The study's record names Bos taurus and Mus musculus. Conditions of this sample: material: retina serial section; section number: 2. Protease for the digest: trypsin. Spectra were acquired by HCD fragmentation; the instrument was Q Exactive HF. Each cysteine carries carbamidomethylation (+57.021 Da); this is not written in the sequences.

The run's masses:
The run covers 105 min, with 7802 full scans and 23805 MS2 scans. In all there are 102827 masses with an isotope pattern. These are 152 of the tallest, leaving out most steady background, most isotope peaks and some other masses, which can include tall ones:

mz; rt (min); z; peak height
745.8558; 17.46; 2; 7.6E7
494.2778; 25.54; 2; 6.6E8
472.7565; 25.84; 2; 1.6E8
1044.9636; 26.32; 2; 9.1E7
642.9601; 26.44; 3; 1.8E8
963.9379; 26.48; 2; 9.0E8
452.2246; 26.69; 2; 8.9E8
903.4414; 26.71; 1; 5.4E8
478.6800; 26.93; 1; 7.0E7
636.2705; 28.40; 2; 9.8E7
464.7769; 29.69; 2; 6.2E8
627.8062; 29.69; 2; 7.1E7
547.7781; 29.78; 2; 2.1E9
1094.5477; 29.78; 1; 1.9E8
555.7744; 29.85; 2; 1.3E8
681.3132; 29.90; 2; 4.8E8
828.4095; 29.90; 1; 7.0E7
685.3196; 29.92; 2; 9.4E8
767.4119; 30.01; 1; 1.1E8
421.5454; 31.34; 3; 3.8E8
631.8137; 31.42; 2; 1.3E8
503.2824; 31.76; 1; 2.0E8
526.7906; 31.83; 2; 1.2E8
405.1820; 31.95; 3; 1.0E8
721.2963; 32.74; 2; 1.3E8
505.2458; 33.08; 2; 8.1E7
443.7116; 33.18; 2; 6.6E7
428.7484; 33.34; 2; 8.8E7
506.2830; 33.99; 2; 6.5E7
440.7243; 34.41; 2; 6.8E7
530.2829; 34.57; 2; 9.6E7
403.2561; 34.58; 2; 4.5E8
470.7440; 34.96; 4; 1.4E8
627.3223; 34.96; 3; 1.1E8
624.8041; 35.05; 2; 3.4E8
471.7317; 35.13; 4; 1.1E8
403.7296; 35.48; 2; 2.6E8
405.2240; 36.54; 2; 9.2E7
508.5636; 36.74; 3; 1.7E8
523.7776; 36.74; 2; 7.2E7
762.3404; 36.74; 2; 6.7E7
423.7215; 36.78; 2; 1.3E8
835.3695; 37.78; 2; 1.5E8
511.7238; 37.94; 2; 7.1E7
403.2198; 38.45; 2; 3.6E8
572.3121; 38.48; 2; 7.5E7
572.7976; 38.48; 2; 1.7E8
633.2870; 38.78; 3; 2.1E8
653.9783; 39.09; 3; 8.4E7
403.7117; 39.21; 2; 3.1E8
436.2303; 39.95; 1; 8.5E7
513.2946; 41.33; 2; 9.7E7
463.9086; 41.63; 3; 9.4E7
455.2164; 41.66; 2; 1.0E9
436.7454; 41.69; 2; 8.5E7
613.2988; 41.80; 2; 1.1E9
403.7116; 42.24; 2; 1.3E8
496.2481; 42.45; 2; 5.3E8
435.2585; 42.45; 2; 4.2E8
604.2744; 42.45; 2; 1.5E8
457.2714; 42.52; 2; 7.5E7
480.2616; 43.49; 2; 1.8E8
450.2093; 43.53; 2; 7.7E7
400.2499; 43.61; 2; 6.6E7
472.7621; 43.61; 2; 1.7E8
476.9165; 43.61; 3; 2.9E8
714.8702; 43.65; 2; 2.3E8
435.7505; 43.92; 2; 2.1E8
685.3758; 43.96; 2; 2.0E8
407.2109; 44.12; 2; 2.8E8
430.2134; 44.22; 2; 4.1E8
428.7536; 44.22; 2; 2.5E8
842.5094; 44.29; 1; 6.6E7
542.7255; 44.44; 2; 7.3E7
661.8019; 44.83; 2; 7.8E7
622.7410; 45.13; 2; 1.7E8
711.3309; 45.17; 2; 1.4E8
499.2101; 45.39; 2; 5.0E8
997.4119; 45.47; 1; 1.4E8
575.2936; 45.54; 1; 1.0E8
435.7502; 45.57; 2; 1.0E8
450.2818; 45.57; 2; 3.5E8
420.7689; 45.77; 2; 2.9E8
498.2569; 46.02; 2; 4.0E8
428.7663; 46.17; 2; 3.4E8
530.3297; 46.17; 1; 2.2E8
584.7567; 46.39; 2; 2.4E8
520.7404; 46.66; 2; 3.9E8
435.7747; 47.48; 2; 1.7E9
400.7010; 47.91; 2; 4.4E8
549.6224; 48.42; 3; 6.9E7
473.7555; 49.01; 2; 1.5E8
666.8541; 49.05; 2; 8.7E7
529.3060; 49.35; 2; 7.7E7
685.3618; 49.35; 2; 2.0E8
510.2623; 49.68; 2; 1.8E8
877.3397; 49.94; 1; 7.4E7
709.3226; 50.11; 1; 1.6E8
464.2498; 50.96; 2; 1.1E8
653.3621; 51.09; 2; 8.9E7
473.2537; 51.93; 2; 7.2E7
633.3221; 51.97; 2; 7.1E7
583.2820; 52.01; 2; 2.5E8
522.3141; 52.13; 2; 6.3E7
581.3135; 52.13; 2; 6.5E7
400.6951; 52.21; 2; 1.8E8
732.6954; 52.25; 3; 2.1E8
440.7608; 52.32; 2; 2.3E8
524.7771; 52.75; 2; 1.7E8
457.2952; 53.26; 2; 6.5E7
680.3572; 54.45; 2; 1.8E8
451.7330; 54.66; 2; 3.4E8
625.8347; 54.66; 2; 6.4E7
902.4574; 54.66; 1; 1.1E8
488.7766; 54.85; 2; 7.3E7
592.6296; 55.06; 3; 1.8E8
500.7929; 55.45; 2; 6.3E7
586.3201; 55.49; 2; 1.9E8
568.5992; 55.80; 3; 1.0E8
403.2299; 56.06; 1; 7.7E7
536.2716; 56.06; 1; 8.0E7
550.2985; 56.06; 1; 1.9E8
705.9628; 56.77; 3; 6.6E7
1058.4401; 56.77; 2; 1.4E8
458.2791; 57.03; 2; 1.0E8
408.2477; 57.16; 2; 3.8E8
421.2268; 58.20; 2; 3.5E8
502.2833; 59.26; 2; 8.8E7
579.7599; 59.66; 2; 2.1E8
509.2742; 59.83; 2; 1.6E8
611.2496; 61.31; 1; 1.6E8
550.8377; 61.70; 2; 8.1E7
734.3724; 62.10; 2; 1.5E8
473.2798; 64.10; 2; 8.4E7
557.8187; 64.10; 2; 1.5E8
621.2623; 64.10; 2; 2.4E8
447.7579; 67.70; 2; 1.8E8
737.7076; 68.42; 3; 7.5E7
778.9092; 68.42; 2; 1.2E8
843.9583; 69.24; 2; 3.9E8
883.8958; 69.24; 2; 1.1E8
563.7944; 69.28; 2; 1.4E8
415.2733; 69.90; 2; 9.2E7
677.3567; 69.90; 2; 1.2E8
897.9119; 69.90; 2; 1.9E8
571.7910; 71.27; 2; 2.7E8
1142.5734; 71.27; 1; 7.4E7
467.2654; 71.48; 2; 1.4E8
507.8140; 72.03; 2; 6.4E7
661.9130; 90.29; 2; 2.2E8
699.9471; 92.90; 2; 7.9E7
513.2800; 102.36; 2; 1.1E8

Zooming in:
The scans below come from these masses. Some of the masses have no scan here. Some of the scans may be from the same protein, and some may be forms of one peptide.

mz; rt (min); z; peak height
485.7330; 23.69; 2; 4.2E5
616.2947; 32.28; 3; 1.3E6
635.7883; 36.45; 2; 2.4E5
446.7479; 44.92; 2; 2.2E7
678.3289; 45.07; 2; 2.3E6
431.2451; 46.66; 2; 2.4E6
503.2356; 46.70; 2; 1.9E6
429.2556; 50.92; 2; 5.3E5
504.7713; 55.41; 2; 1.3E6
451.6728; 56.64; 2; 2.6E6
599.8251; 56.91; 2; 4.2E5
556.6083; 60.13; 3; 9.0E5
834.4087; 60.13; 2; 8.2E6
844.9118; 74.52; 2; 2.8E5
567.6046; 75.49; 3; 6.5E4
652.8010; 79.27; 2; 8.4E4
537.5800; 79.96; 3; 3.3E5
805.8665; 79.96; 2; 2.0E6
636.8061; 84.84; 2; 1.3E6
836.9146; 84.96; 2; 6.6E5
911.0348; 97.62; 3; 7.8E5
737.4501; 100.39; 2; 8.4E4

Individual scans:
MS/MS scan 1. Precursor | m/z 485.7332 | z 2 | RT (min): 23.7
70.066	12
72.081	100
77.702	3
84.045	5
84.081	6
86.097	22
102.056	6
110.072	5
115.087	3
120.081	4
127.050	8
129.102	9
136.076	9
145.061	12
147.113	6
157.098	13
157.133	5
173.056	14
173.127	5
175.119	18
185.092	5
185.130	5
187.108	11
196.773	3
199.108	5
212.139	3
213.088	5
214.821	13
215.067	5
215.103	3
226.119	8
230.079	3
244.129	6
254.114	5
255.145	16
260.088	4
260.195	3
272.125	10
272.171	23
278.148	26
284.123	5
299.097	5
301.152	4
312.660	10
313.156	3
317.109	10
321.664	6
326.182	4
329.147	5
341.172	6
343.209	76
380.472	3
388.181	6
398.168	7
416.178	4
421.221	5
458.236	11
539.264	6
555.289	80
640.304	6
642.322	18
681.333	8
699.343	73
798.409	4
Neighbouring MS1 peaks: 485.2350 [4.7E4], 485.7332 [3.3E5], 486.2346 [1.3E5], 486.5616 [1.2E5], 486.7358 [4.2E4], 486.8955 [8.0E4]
Fragment annotation:
ion	m/z
y1	175.119
y2	272.171
y3	343.209
y4	458.236
y5	555.289
y5^2+	278.148
y6	642.322
y6^2+	321.664
y7	699.343
y8	798.409
b2	173.056
b3	272.125
b4	329.147
b5	416.178
y2-17	255.145
y3-17	326.182
y6-18^2+	312.660
y7-18	681.333
y7-18^2+	341.172
b3-18	254.114
b5-18	398.168
a2	145.061
a3	244.129
a4	301.152
a5	388.181
internal VG-28	129.102
internal VG	157.098
internal SP	185.092
internal DV-28	187.108
internal PD	213.088
internal DV	215.103
internal PDA	284.123
imm P	70.066
imm V	72.081
Assignment: GDVGSPDAPR
Probability correct: 99%
Protein: Tubby-related protein 1 (Tulp1, Q9Z273)

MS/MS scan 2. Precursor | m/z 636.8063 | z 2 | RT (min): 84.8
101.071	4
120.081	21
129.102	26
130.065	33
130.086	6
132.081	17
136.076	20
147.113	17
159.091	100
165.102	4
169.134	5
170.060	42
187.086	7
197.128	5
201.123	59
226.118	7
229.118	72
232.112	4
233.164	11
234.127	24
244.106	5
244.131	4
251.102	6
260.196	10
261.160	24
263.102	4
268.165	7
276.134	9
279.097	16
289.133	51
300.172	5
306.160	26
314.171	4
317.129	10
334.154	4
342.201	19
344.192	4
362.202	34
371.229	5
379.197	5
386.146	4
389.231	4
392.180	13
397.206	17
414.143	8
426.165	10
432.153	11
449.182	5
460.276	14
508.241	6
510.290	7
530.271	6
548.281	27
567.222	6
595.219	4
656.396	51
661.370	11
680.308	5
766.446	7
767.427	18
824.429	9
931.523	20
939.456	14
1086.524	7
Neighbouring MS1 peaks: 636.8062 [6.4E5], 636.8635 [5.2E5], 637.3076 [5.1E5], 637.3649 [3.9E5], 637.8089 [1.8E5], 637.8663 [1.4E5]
Fragment annotation:
ion	m/z
y1	147.113
y3	362.202
y4	548.281
y5	661.370
y6	824.429
y7	939.456
y8	1086.524
b2	334.154
b3	449.182
y1-18	129.102
y1-17	130.086
y2-17	244.131
y3-18	344.192
y4-18	530.271
a2	306.160
internal DYL	392.180
internal FDY	426.165
imm F	120.081
imm Y	136.076
imm W	159.091
Assignment: WFDYLWTNK
Probability correct: 99%
Protein: Cyclic nucleotide-gated channel alpha-1 (Cnga1, P29974) (or a close relative)
Further peaks fit a co-eluting peptide: DLLFQPVAELK/2 at m/z 636.86, with b2 229.118, y2 260.196, b3 342.201, y4 460.276, y6 656.396, y8 931.523

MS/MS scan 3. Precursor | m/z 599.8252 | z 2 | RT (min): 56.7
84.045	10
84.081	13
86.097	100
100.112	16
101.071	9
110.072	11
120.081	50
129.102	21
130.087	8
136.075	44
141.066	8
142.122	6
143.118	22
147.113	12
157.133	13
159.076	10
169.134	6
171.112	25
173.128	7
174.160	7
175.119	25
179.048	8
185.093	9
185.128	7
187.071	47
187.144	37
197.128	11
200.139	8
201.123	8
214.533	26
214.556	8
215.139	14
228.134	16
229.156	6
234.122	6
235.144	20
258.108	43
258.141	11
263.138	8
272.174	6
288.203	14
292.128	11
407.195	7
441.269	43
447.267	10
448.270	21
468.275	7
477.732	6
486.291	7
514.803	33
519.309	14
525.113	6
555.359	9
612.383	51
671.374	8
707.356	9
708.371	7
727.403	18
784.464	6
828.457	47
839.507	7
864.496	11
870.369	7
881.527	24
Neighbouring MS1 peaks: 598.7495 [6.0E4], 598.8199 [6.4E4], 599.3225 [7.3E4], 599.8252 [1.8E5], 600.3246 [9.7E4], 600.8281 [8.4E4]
Fragment annotation:
ion	m/z
y1	175.119
y2	288.203
y5	555.359
y6	612.383
y7	727.403
y8	828.457
b2	187.071
b3	258.108
a2	159.076
imm E-18	84.045
imm L/I	86.097
Assignment: GEAITDGPGILR
Probability correct: 99%
Protein: Adhesion G-protein coupled receptor V1 (Adgrv1, Q8VHN7)

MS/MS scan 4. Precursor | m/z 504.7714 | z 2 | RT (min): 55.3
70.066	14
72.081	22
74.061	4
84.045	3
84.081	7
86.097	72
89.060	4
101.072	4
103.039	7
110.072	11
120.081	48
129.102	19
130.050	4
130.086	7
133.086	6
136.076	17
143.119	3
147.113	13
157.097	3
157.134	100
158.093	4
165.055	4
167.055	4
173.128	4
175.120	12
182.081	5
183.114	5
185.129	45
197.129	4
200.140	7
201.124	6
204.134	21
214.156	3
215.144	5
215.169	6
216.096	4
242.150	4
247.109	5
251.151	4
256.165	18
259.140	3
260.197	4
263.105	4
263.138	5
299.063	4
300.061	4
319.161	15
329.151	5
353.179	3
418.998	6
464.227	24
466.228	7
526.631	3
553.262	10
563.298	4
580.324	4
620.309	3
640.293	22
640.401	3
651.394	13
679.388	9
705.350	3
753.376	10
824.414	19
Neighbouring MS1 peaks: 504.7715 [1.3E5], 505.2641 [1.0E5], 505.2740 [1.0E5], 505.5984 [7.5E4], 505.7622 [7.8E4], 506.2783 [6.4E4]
Fragment annotation:
ion	m/z
y1	147.113
y2	204.134
y3	319.161
y4	466.228
y5	553.262
y6	640.293
y7	753.376
y8	824.414
b2	185.129
b3	256.165
y1-18	129.102
y1-17	130.086
a2	157.134
internal LS-28	173.128
internal LS-18	183.114
internal LS	201.124
internal FD	263.105
imm K-17	84.081
imm L/I	86.097
imm F	120.081
Assignment: AIALSSFDGK
Probability correct: 99%
Protein: Tubby-related protein 1 (Tulp1, Q9Z273)

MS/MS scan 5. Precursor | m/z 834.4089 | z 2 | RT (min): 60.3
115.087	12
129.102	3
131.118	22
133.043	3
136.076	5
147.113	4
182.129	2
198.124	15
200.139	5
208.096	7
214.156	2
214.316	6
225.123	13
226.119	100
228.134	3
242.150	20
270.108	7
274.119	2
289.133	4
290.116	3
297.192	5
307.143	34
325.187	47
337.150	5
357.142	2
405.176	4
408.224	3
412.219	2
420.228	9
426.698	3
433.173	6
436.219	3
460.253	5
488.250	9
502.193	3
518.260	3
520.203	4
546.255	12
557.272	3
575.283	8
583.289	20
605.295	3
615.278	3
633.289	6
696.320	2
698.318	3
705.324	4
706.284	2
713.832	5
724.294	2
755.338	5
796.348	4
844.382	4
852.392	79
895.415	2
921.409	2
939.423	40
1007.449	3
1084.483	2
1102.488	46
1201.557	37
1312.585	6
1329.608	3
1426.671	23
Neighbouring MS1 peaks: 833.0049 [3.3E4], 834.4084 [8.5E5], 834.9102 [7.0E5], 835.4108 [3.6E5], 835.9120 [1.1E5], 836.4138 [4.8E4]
Fragment annotation:
ion	m/z
y1	147.113
y2	307.143
y3	420.228
y4	583.289
y5	698.318
y6	755.338
y7	852.392
y7^2+	426.698
y8	939.423
y9	1102.488
y10	1201.557
y11	1329.608
y12	1426.671
y12^2+	713.832
b2	242.150
y1-18	129.102
y2-18	289.133
y2-17	290.116
y8-18	921.409
y9-18	1084.483
y11-17	1312.585
y12-17^2+	705.324
b2-17	225.123
a2	214.156
internal QP-28	198.124
internal QV-28	200.139
internal QP	226.119
internal QV	228.134
internal PGD	270.108
internal IC	274.119
internal PQV	325.187
internal SPGD	357.142
internal YSPG	405.176
internal PGDY	433.173
internal PQVY	488.250
internal PGDYI	546.255
internal PQVYS	575.283
internal PGDYIC	706.284
imm C(cam)	133.043
imm Y	136.076
Assignment: LQPQVYSPGDYICK
Probability correct: 99%
Protein: Cyclic nucleotide-gated channel alpha-1 (Cnga1, P29974)

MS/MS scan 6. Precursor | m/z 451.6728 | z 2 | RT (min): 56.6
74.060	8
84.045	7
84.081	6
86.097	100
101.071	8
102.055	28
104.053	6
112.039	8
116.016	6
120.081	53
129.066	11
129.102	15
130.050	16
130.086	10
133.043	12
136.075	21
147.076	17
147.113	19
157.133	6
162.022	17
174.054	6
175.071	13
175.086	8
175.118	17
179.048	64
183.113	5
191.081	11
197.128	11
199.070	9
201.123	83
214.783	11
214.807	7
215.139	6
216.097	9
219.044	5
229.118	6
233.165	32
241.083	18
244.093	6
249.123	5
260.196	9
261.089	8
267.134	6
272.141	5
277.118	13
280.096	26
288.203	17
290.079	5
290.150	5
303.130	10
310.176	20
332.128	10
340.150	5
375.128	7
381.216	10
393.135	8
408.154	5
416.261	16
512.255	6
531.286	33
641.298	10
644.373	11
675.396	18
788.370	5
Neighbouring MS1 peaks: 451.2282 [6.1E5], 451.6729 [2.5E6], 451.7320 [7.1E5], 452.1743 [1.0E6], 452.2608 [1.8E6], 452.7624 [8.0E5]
Fragment annotation: none made
Assignment: unassigned

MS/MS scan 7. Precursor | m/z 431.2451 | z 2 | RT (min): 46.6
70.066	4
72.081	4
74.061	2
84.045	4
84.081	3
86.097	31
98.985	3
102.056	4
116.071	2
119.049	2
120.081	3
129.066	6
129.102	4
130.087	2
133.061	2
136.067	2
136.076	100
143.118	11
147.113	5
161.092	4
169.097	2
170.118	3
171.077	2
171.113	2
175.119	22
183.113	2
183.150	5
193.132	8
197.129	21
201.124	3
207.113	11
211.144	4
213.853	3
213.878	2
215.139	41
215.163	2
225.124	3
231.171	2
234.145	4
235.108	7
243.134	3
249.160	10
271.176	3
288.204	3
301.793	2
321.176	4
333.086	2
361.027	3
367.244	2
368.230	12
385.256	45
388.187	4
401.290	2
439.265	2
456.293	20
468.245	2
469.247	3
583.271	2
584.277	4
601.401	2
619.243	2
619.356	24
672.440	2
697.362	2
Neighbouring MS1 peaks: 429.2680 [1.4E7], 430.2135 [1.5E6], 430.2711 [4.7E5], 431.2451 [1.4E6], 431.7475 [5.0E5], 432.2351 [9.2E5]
Fragment annotation:
ion	m/z
y1	175.119
y2	288.204
y3	385.256
y4	456.293
y5	619.356
b2	243.134
y2-17	271.176
y3-18	367.244
y3-17	368.230
y4-17	439.265
b2-18	225.124
b3-18	388.187
a1	102.056
a2	215.139
internal AP	169.097
internal PI-28	183.150
internal YA-28	207.113
internal PI	211.144
internal YA	235.108
imm P	70.066
imm E-18	84.045
imm L/I	86.097
imm Y	136.076
Assignment: EIYAPIR
Probability correct: 99%
Protein: Inactive hydroxysteroid dehydrogenase-like protein 1 (Hsdl1, Q8BTX9)

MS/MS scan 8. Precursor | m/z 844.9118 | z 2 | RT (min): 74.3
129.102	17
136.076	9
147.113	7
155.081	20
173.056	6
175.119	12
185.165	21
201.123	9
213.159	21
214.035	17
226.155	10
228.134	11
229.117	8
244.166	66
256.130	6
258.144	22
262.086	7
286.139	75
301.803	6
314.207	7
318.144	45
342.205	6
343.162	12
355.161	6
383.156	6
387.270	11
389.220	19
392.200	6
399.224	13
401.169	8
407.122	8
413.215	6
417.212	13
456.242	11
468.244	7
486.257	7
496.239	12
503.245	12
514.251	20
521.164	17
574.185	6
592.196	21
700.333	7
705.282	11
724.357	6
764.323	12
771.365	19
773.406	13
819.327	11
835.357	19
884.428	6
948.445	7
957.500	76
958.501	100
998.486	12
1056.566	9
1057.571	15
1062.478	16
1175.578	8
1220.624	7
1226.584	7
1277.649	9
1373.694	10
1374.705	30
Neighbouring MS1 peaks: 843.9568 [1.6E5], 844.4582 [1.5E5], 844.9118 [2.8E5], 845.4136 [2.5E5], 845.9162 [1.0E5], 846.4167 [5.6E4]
Fragment annotation:
ion	m/z
y1	147.113
y2	244.166
y5	503.245
y7	764.323
y8	835.357
y9	948.445
y11	1175.578
b2	173.056
b3	286.139
b4	399.224
b5	514.251
y1-18	129.102
y2-18	226.155
y8-64	771.365
y10-64	998.486
b5-18	496.239
b7-17	724.357
a3	258.144
a5	486.257
internal LLD	342.205
internal DIN	343.162
internal M(ox)GSD	407.122
internal NIAN	413.215
internal LDIN	456.242
Assignment: DGLLDINIANM(ox)GSDPK
Probability correct: 99%
Protein: Cyclic nucleotide-gated channel alpha-1 (Cnga1, P29974)
Further peaks fit a co-eluting peptide: LVTPGYVPTEQDVLR/2 at m/z 843.96, with y1 175.119, b2 213.159, b3 314.207, y3 387.270, y8 957.500, y9 1056.566

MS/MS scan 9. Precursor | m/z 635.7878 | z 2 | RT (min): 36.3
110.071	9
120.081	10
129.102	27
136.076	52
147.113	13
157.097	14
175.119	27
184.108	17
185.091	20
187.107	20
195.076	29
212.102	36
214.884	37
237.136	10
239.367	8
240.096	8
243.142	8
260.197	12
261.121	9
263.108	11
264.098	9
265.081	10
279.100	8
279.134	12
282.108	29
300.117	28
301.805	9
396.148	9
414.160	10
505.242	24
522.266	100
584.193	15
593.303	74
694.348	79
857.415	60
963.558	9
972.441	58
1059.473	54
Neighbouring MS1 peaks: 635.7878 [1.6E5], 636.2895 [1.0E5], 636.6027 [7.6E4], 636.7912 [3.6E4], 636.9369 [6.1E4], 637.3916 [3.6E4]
Fragment annotation:
ion	m/z
y1	175.119
y4	522.266
y5	593.303
y6	694.348
y7	857.415
y8	972.441
y9	1059.473
b2	212.102
b4	414.160
y4-17	505.242
b2-17	195.076
b3-17	282.108
b4-18	396.148
a2	184.108
internal PS-28	157.097
internal PS	185.091
internal PY	261.121
internal PSD	300.117
imm Y	136.076
Assignment: NPSDYTAPYSR
Probability correct: 99%
Protein: Meckelin (Tmem67, Q8BR76)

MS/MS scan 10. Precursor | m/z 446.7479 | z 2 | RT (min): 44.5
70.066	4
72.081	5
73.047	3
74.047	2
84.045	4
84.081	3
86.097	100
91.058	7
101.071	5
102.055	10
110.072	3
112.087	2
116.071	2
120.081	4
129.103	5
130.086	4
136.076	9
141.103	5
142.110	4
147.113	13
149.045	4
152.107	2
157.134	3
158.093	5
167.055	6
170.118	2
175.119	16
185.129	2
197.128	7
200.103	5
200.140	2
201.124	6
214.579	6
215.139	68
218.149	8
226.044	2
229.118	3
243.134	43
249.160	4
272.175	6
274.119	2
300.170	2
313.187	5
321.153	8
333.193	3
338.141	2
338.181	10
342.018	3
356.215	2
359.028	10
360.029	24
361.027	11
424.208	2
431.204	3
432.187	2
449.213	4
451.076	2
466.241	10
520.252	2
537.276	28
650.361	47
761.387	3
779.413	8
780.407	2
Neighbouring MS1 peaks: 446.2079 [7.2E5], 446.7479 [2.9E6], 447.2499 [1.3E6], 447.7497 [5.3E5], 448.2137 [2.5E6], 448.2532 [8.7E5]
Fragment annotation:
ion	m/z
y1	175.119
y2	338.181
y3	466.241
y4	537.276
y5	650.361
y6	779.413
b2	243.134
b3	356.215
y1-17	158.093
y2-17	321.153
y3-17	449.213
y4-17	520.252
y6-18	761.387
a2	215.139
internal LA-28	157.134
internal LA	185.129
internal AQ	200.103
internal LAQ	313.187
imm E-18	84.045
imm L/I	86.097
imm Q	101.071
imm E	102.055
imm R-17	112.087
imm Y	136.076
Assignment: LELAQYR
Probability correct: 99%
Protein: ATP synthase F(1) complex subunit alpha, mitochondrial (Atp5f1a, Q03265)

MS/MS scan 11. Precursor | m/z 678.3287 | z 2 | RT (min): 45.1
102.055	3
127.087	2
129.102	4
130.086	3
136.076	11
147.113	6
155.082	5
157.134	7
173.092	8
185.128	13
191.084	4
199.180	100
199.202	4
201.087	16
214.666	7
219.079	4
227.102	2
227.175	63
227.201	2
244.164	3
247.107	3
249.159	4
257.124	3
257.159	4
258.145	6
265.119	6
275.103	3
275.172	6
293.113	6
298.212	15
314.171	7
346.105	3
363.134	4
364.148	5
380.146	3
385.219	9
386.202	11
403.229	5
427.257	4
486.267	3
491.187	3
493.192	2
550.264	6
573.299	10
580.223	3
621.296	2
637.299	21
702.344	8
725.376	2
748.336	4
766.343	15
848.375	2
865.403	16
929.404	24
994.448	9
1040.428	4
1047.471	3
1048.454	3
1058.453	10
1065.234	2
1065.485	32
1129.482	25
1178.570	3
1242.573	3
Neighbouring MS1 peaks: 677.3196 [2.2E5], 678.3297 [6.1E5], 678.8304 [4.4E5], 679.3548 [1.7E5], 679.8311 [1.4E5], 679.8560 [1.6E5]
Fragment annotation:
ion	m/z
y1	147.113
y2	275.172
y3	403.229
y4	550.264
y5	637.299
y6	766.343
y7	929.404
y8	1058.453
y9	1129.482
y10	1242.573
b2	227.175
b3	298.212
b4	427.257
y1-18	129.102
y1-17	130.086
y2-18	257.159
y2-17	258.145
y3-18	385.219
y3-17	386.202
y4-64	486.267
y5-64	573.299
y6-64	702.344
y6-18	748.336
y7-64	865.403
y8-64	994.448
y8-18	1040.428
y9-64	1065.485
y10-64	1178.570
a2	199.180
internal LA-28	157.134
internal AE-28	173.092
internal LA	185.128
internal AE	201.087
internal QQ	257.124
internal EY-28	265.119
internal EY-18	275.103
internal EY	293.113
internal LAE	314.171
internal SM(ox)Q	363.134
internal AEY	364.148
internal YES	380.146
internal AEYE	493.192
imm E	102.055
imm Y	136.076
Assignment: ILAEYESM(ox)QQK
Probability correct: 99%
Protein: Cyclic nucleotide-gated channel alpha-1 (Cnga1, P29974)

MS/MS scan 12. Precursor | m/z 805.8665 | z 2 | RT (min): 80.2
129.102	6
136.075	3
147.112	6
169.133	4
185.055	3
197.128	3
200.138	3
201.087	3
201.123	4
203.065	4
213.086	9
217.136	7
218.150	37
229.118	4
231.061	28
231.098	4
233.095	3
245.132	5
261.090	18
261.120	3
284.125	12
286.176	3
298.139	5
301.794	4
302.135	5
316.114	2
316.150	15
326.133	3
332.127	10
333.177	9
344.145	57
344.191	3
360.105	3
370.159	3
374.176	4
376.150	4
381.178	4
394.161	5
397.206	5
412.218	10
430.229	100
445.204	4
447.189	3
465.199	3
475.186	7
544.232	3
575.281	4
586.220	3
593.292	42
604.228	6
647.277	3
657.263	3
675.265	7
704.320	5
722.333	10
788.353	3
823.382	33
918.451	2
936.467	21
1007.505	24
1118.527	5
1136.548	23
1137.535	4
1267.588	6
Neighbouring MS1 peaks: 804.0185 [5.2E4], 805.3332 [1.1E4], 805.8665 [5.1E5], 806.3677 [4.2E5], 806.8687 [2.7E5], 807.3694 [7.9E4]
Fragment annotation:
ion	m/z
y1	147.112
y2	218.150
y3	333.177
y4	430.229
y5	593.292
y6	722.333
y7	823.382
y8	936.467
y9	1007.505
y10	1136.548
y11	1267.588
b2	231.061
b3	344.145
b4	475.186
b5	604.228
b6	675.265
b7	788.353
y1-18	129.102
y2-18	200.138
y2-17	201.123
y4-18	412.218
y5-18	575.281
y6-18	704.320
y8-18	918.451
y10-18	1118.527
b3-18	326.133
b5-18	586.220
a2	203.065
a3	316.150
a4	447.189
internal EA	201.087
internal PD	213.086
internal LM-28	217.136
internal DL	229.118
internal TE	231.098
internal ME-28	233.095
internal LM	245.132
internal ME	261.090
internal PDA	284.125
internal ALT	286.176
internal MEA	332.127
internal LME	374.176
internal YPD	376.150
internal TEY	394.161
imm Y	136.075
Assignment: DDLMEALTEYPDAK
Probability correct: 99%
Protein: Cyclic nucleotide-gated channel alpha-1 (Cnga1, P29974) (or a close relative)

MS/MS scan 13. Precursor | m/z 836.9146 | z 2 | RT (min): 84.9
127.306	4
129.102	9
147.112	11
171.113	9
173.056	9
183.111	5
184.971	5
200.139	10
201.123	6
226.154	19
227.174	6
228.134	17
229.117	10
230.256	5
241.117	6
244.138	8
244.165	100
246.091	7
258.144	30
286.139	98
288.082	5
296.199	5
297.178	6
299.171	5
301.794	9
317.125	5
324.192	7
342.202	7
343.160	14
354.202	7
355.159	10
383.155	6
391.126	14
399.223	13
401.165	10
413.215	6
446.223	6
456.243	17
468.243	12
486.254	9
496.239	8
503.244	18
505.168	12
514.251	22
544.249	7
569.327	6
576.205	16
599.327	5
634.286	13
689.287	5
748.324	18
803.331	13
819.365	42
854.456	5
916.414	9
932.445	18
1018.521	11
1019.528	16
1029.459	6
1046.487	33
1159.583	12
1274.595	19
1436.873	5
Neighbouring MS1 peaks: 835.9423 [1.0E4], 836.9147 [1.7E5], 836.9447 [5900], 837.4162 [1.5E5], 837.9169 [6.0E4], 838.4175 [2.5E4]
Against scan 8, this peptide measures about 15.99 Da lighter. The peaks in common include scan 8's b2, b3, b4, b5, y1, y2 and y5. Moved by the same mass: scan 8's y7 to 748.324, y8 to 819.365, y9 to 932.445, y11 to 1159.583.
Fragment annotation:
ion	m/z
y1	147.112
y2	244.165
y4	446.223
y5	503.244
y6	634.286
y7	748.324
y8	819.365
y9	932.445
y10	1046.487
y11	1159.583
y12	1274.595
b2	173.056
b3	286.139
b4	399.223
b5	514.251
b8	854.456
y1-18	129.102
y2-18	226.154
y10-17	1029.459
b5-18	496.239
a3	258.144
a5	486.254
internal GL	171.113
internal IN-28	200.139
internal LD-28	201.123
internal LL	227.174
internal IN	228.134
internal LD	229.117
internal NM	246.091
internal NIA	299.171
internal ANM	317.125
internal LLD	342.202
internal DIN	343.160
internal MGSD	391.126
internal NIAN	413.215
internal LDIN	456.243
Assignment: DGLLDINIANMGSDPK
Probability correct: 99%
Protein: Cyclic nucleotide-gated channel alpha-1 (Cnga1, P29974)

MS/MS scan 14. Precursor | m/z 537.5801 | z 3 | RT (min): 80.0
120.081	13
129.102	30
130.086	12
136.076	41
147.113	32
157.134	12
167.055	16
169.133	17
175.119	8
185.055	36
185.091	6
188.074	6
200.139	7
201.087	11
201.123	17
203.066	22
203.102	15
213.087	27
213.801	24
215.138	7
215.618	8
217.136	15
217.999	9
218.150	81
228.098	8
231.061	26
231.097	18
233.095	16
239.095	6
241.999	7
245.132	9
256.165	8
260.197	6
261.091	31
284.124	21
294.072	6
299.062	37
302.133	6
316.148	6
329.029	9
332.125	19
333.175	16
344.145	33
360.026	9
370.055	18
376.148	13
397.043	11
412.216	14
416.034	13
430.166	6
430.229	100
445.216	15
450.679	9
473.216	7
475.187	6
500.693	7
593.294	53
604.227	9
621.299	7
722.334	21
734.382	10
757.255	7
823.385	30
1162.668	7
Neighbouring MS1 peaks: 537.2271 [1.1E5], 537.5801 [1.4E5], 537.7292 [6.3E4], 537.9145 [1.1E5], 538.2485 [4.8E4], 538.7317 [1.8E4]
The same neutral mass as scan 12, at another charge and at about the same time. The peaks in common include scan 12's b5, y1, y2, y3, y4, y5, y6 and y7.
Fragment annotation:
ion	m/z
y1	147.113
y2	218.150
y3	333.175
y4	430.229
y4^2+	215.618
y5	593.294
y6	722.334
y7	823.385
b2	231.061
b3	344.145
b4	475.187
b5	604.227
y1-18	129.102
y1-17	130.086
y2-18	200.139
y2-17	201.123
y4-18	412.216
a2	203.066
a3	316.148
internal PD-28	185.091
internal EA	201.087
internal TE-28	203.102
internal PD	213.087
internal LT	215.138
internal LM-28	217.136
internal TE	231.097
internal ME-28	233.095
internal LM	245.132
internal ME	261.091
internal PDA	284.124
internal MEA	332.125
internal YPD	376.148
imm Y	136.076
Assignment: DDLMEALTEYPDAK
Probability correct: 99%
Protein: Cyclic nucleotide-gated channel alpha-1 (Cnga1, P29974) (or a close relative)

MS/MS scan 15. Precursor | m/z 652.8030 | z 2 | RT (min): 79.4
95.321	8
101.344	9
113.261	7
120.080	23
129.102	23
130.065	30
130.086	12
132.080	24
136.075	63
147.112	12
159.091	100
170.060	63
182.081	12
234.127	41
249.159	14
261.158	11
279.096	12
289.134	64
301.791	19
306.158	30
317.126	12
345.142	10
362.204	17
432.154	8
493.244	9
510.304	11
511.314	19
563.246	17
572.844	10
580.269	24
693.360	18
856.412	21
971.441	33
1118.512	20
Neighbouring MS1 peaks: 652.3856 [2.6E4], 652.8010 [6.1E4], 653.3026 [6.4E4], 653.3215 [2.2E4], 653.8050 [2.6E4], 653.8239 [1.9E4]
Relative to scan 2, the neutral mass is about 31.99 Da heavier. The peaks in common include scan 2's y1 and y3. Moved by the same mass: that scan's y4 to 580.269, y5 to 693.360, y6 to 856.412, y7 to 971.441, y8 to 1118.512.
Fragment annotation:
ion	m/z
y1	147.112
y2	261.158
y3	362.204
y4	580.269
y5	693.360
y6	856.412
y7	971.441
y8	1118.512
y1-18	129.102
y1-17	130.086
y4-17	563.246
a2	306.158
internal DY	279.096
imm F	120.080
imm Y	136.075
imm W	159.091
Assignment: WFDYLW(diox)TNK
Probability correct: 90%
Protein: Cyclic nucleotide-gated channel alpha-1 (Cnga1, P29974) (or a close relative)

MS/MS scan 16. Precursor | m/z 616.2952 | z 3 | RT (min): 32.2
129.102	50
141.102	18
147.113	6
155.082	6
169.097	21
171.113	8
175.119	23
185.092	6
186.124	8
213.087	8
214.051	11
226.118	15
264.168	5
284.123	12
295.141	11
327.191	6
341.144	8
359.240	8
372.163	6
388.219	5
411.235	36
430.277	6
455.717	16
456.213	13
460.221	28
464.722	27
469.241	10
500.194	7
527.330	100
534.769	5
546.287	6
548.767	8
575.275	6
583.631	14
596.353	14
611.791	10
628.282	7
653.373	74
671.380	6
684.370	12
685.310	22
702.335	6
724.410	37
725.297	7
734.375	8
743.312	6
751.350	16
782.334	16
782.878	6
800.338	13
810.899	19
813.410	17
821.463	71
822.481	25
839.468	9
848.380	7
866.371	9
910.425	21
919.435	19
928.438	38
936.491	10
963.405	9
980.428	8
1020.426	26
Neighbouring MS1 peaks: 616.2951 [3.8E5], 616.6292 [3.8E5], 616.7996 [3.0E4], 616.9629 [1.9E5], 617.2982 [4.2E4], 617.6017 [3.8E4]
Fragment annotation:
ion	m/z
y1	175.119
y3	359.240
y4	430.277
y5	527.330
y5^2+	264.168
y7	751.350
y9	919.435
y9^2+	460.221
b2	186.124
b5	469.241
b7	685.310
b8	813.410
b9	928.438
b9^2+	464.722
b11^2+	548.767
y6-98	596.353
y7-98	653.373
y7-98^2+	327.191
y8-98	724.410
y9-98	821.463
y9-98^2+	411.235
y10-98	936.491
y17-98^2+	810.899
b2-17	169.097
b5-18^2+	226.118
b9-18	910.425
b9-18^2+	455.717
b9-17^2+	456.213
b13-98^2+	611.791
parent-98^3+	583.631
internal GP	155.082
internal DP-28	185.092
internal DP	213.087
internal PGE	284.123
internal GPGE	341.144
internal PGETD	500.194
Assignment: KGPGETDKDPAGS(ph)PAALR
Probability correct: 99%
Protein: Tubby-related protein 1 (Tulp1, Q9Z273)

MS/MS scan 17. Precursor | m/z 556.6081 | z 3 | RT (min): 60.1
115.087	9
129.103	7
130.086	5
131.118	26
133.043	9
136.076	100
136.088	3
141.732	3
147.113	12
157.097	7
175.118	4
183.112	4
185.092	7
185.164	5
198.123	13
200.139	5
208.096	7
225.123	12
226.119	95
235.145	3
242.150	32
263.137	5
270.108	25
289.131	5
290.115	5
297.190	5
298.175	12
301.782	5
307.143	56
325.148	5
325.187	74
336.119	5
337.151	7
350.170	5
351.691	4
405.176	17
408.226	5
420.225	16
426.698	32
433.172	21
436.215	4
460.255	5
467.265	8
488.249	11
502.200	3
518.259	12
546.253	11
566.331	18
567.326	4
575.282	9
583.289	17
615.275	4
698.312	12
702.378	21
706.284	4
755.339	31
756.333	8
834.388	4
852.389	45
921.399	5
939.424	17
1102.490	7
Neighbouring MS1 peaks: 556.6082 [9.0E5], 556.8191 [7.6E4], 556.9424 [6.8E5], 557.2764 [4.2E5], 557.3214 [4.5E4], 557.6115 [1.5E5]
Same neutral mass as scan 5, in a different charge state and at about the same time. Shared peaks include scan 5's y3, y4, y5, y6, y7, y7^2+, y8 and y9.
Fragment annotation:
ion	m/z
y1	147.113
y2	307.143
y3	420.225
y4	583.289
y5	698.312
y6	755.339
y7	852.389
y7^2+	426.698
y8	939.424
y9	1102.490
b2	242.150
b4	467.265
b5	566.331
y1-18	129.103
y1-17	130.086
y2-18	289.131
y2-17	290.115
y7-18	834.388
y8-18	921.399
b2-17	225.123
internal SP-28	157.097
internal SP	185.092
internal QP-28	198.123
internal QP	226.119
internal VY-28	235.145
internal VY	263.137
internal PGD	270.108
internal PQV	325.187
internal GDY	336.119
internal VYS	350.170
internal YSPG	405.176
internal PGDY	433.172
internal PQVY	488.249
internal PGDYI	546.253
internal PQVYS	575.282
internal PGDYIC	706.284
imm C(cam)	133.043
imm Y	136.076
Assignment: LQPQVYSPGDYICK
Probability correct: 99%
Protein: Cyclic nucleotide-gated channel alpha-1 (Cnga1, P29974)

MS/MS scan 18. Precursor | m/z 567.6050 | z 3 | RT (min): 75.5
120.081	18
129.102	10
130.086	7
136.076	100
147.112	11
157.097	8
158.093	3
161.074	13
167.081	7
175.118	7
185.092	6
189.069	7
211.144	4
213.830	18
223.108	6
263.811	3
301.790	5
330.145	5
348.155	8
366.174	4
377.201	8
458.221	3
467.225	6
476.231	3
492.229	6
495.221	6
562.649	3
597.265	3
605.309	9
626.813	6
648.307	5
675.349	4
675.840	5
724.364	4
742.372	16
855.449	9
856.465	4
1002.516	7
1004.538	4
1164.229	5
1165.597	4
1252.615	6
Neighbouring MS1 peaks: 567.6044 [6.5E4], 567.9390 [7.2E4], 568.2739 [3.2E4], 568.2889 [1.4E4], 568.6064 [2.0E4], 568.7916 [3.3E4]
Fragment annotation:
ion	m/z
y1	147.112
y3	377.201
y4	492.229
y5	605.309
y6	742.372
y7	855.449
y8	1002.516
y9	1165.597
y10	1252.615
y10^2+	626.813
y11^2+	675.349
b2	189.069
y1-18	129.102
y1-17	130.086
y6-18	724.364
a2	161.074
internal PS-28	157.097
internal PS-18	167.081
internal PS	185.092
internal YPS-18	330.145
internal YPS	348.155
internal HLD	366.174
internal HLDT	467.225
internal PSYF	495.221
imm F	120.081
imm Y	136.076
Assignment: GMYPSYFLHLDTEK
Probability correct: 99%
Protein: Tubby-related protein 1 (Tulp1, Q9Z273)

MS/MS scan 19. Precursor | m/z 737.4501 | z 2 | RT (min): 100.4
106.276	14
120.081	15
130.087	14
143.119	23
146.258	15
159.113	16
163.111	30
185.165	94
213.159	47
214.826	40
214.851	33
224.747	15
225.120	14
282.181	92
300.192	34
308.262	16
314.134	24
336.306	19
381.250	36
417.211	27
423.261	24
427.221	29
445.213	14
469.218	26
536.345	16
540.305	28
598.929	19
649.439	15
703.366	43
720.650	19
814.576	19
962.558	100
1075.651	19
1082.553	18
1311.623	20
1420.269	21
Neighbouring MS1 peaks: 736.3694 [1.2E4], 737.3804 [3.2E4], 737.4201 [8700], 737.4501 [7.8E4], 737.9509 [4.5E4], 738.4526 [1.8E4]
Fragment annotation:
ion	m/z
y3	423.261
y4	536.345
y5	649.439
y8	962.558
y9	1075.651
b2	213.159
b3	300.192
y1-17	130.087
b3-18	282.181
b4-18	381.250
a2	185.165
internal PTD	314.134
internal IPTD	427.221
internal PTDLL	540.305
internal PTDLLY	703.366
Assignment: VLSVIPTDLLYIK
Probability correct: 99%
Protein: Cyclic nucleotide-gated channel alpha-1 (Cnga1, P29974)

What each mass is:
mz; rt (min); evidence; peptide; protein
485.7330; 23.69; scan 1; GDVGSPDAPR; Tulp1
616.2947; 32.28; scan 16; KGPGETDKDPAGS(ph)PAALR; Tulp1
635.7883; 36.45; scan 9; NPSDYTAPYSR; Tmem67
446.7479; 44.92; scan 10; LELAQYR; Atp5f1a
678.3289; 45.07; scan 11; ILAEYESM(ox)QQK; Cnga1
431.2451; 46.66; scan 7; EIYAPIR; Hsdl1
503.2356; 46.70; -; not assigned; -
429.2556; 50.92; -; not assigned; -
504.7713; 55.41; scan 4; AIALSSFDGK; Tulp1
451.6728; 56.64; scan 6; not assigned; -
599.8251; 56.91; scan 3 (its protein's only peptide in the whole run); GEAITDGPGILR; Adgrv1 (rests on one peptide)
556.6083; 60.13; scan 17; LQPQVYSPGDYICK; Cnga1
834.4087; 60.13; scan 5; LQPQVYSPGDYICK; Cnga1
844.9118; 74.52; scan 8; DGLLDINIANM(ox)GSDPK; Cnga1
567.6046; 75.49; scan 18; GMYPSYFLHLDTEK; Tulp1
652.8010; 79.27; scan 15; WFDYLW(diox)TNK; Cnga1 (or a close relative)
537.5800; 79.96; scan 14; DDLMEALTEYPDAK; Cnga1 (or a close relative)
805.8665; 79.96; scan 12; DDLMEALTEYPDAK; Cnga1 (or a close relative)
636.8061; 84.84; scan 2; WFDYLWTNK; Cnga1 (or a close relative)
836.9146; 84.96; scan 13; DGLLDINIANMGSDPK; Cnga1
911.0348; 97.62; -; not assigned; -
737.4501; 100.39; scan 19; VLSVIPTDLLYIK; Cnga1

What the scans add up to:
- Scans 1, 4, 16 and 18: 4 peptides of Tubby-related protein 1 (Tulp1, Q9Z273). These scans cover residues 163-172, 194-211, 320-333 and 530-539 of its 543 residues.
- Scans 2, 5, 8, 11, 12, 13, 14, 15, 17 and 19: 6 peptides of Cyclic nucleotide-gated channel alpha-1 (Cnga1, P29974). These scans cover residues 242-254, 429-437, 487-500, 571-584, 598-613 and 636-646 of its 684 residues. 2 of the peptides could also come from a close relative.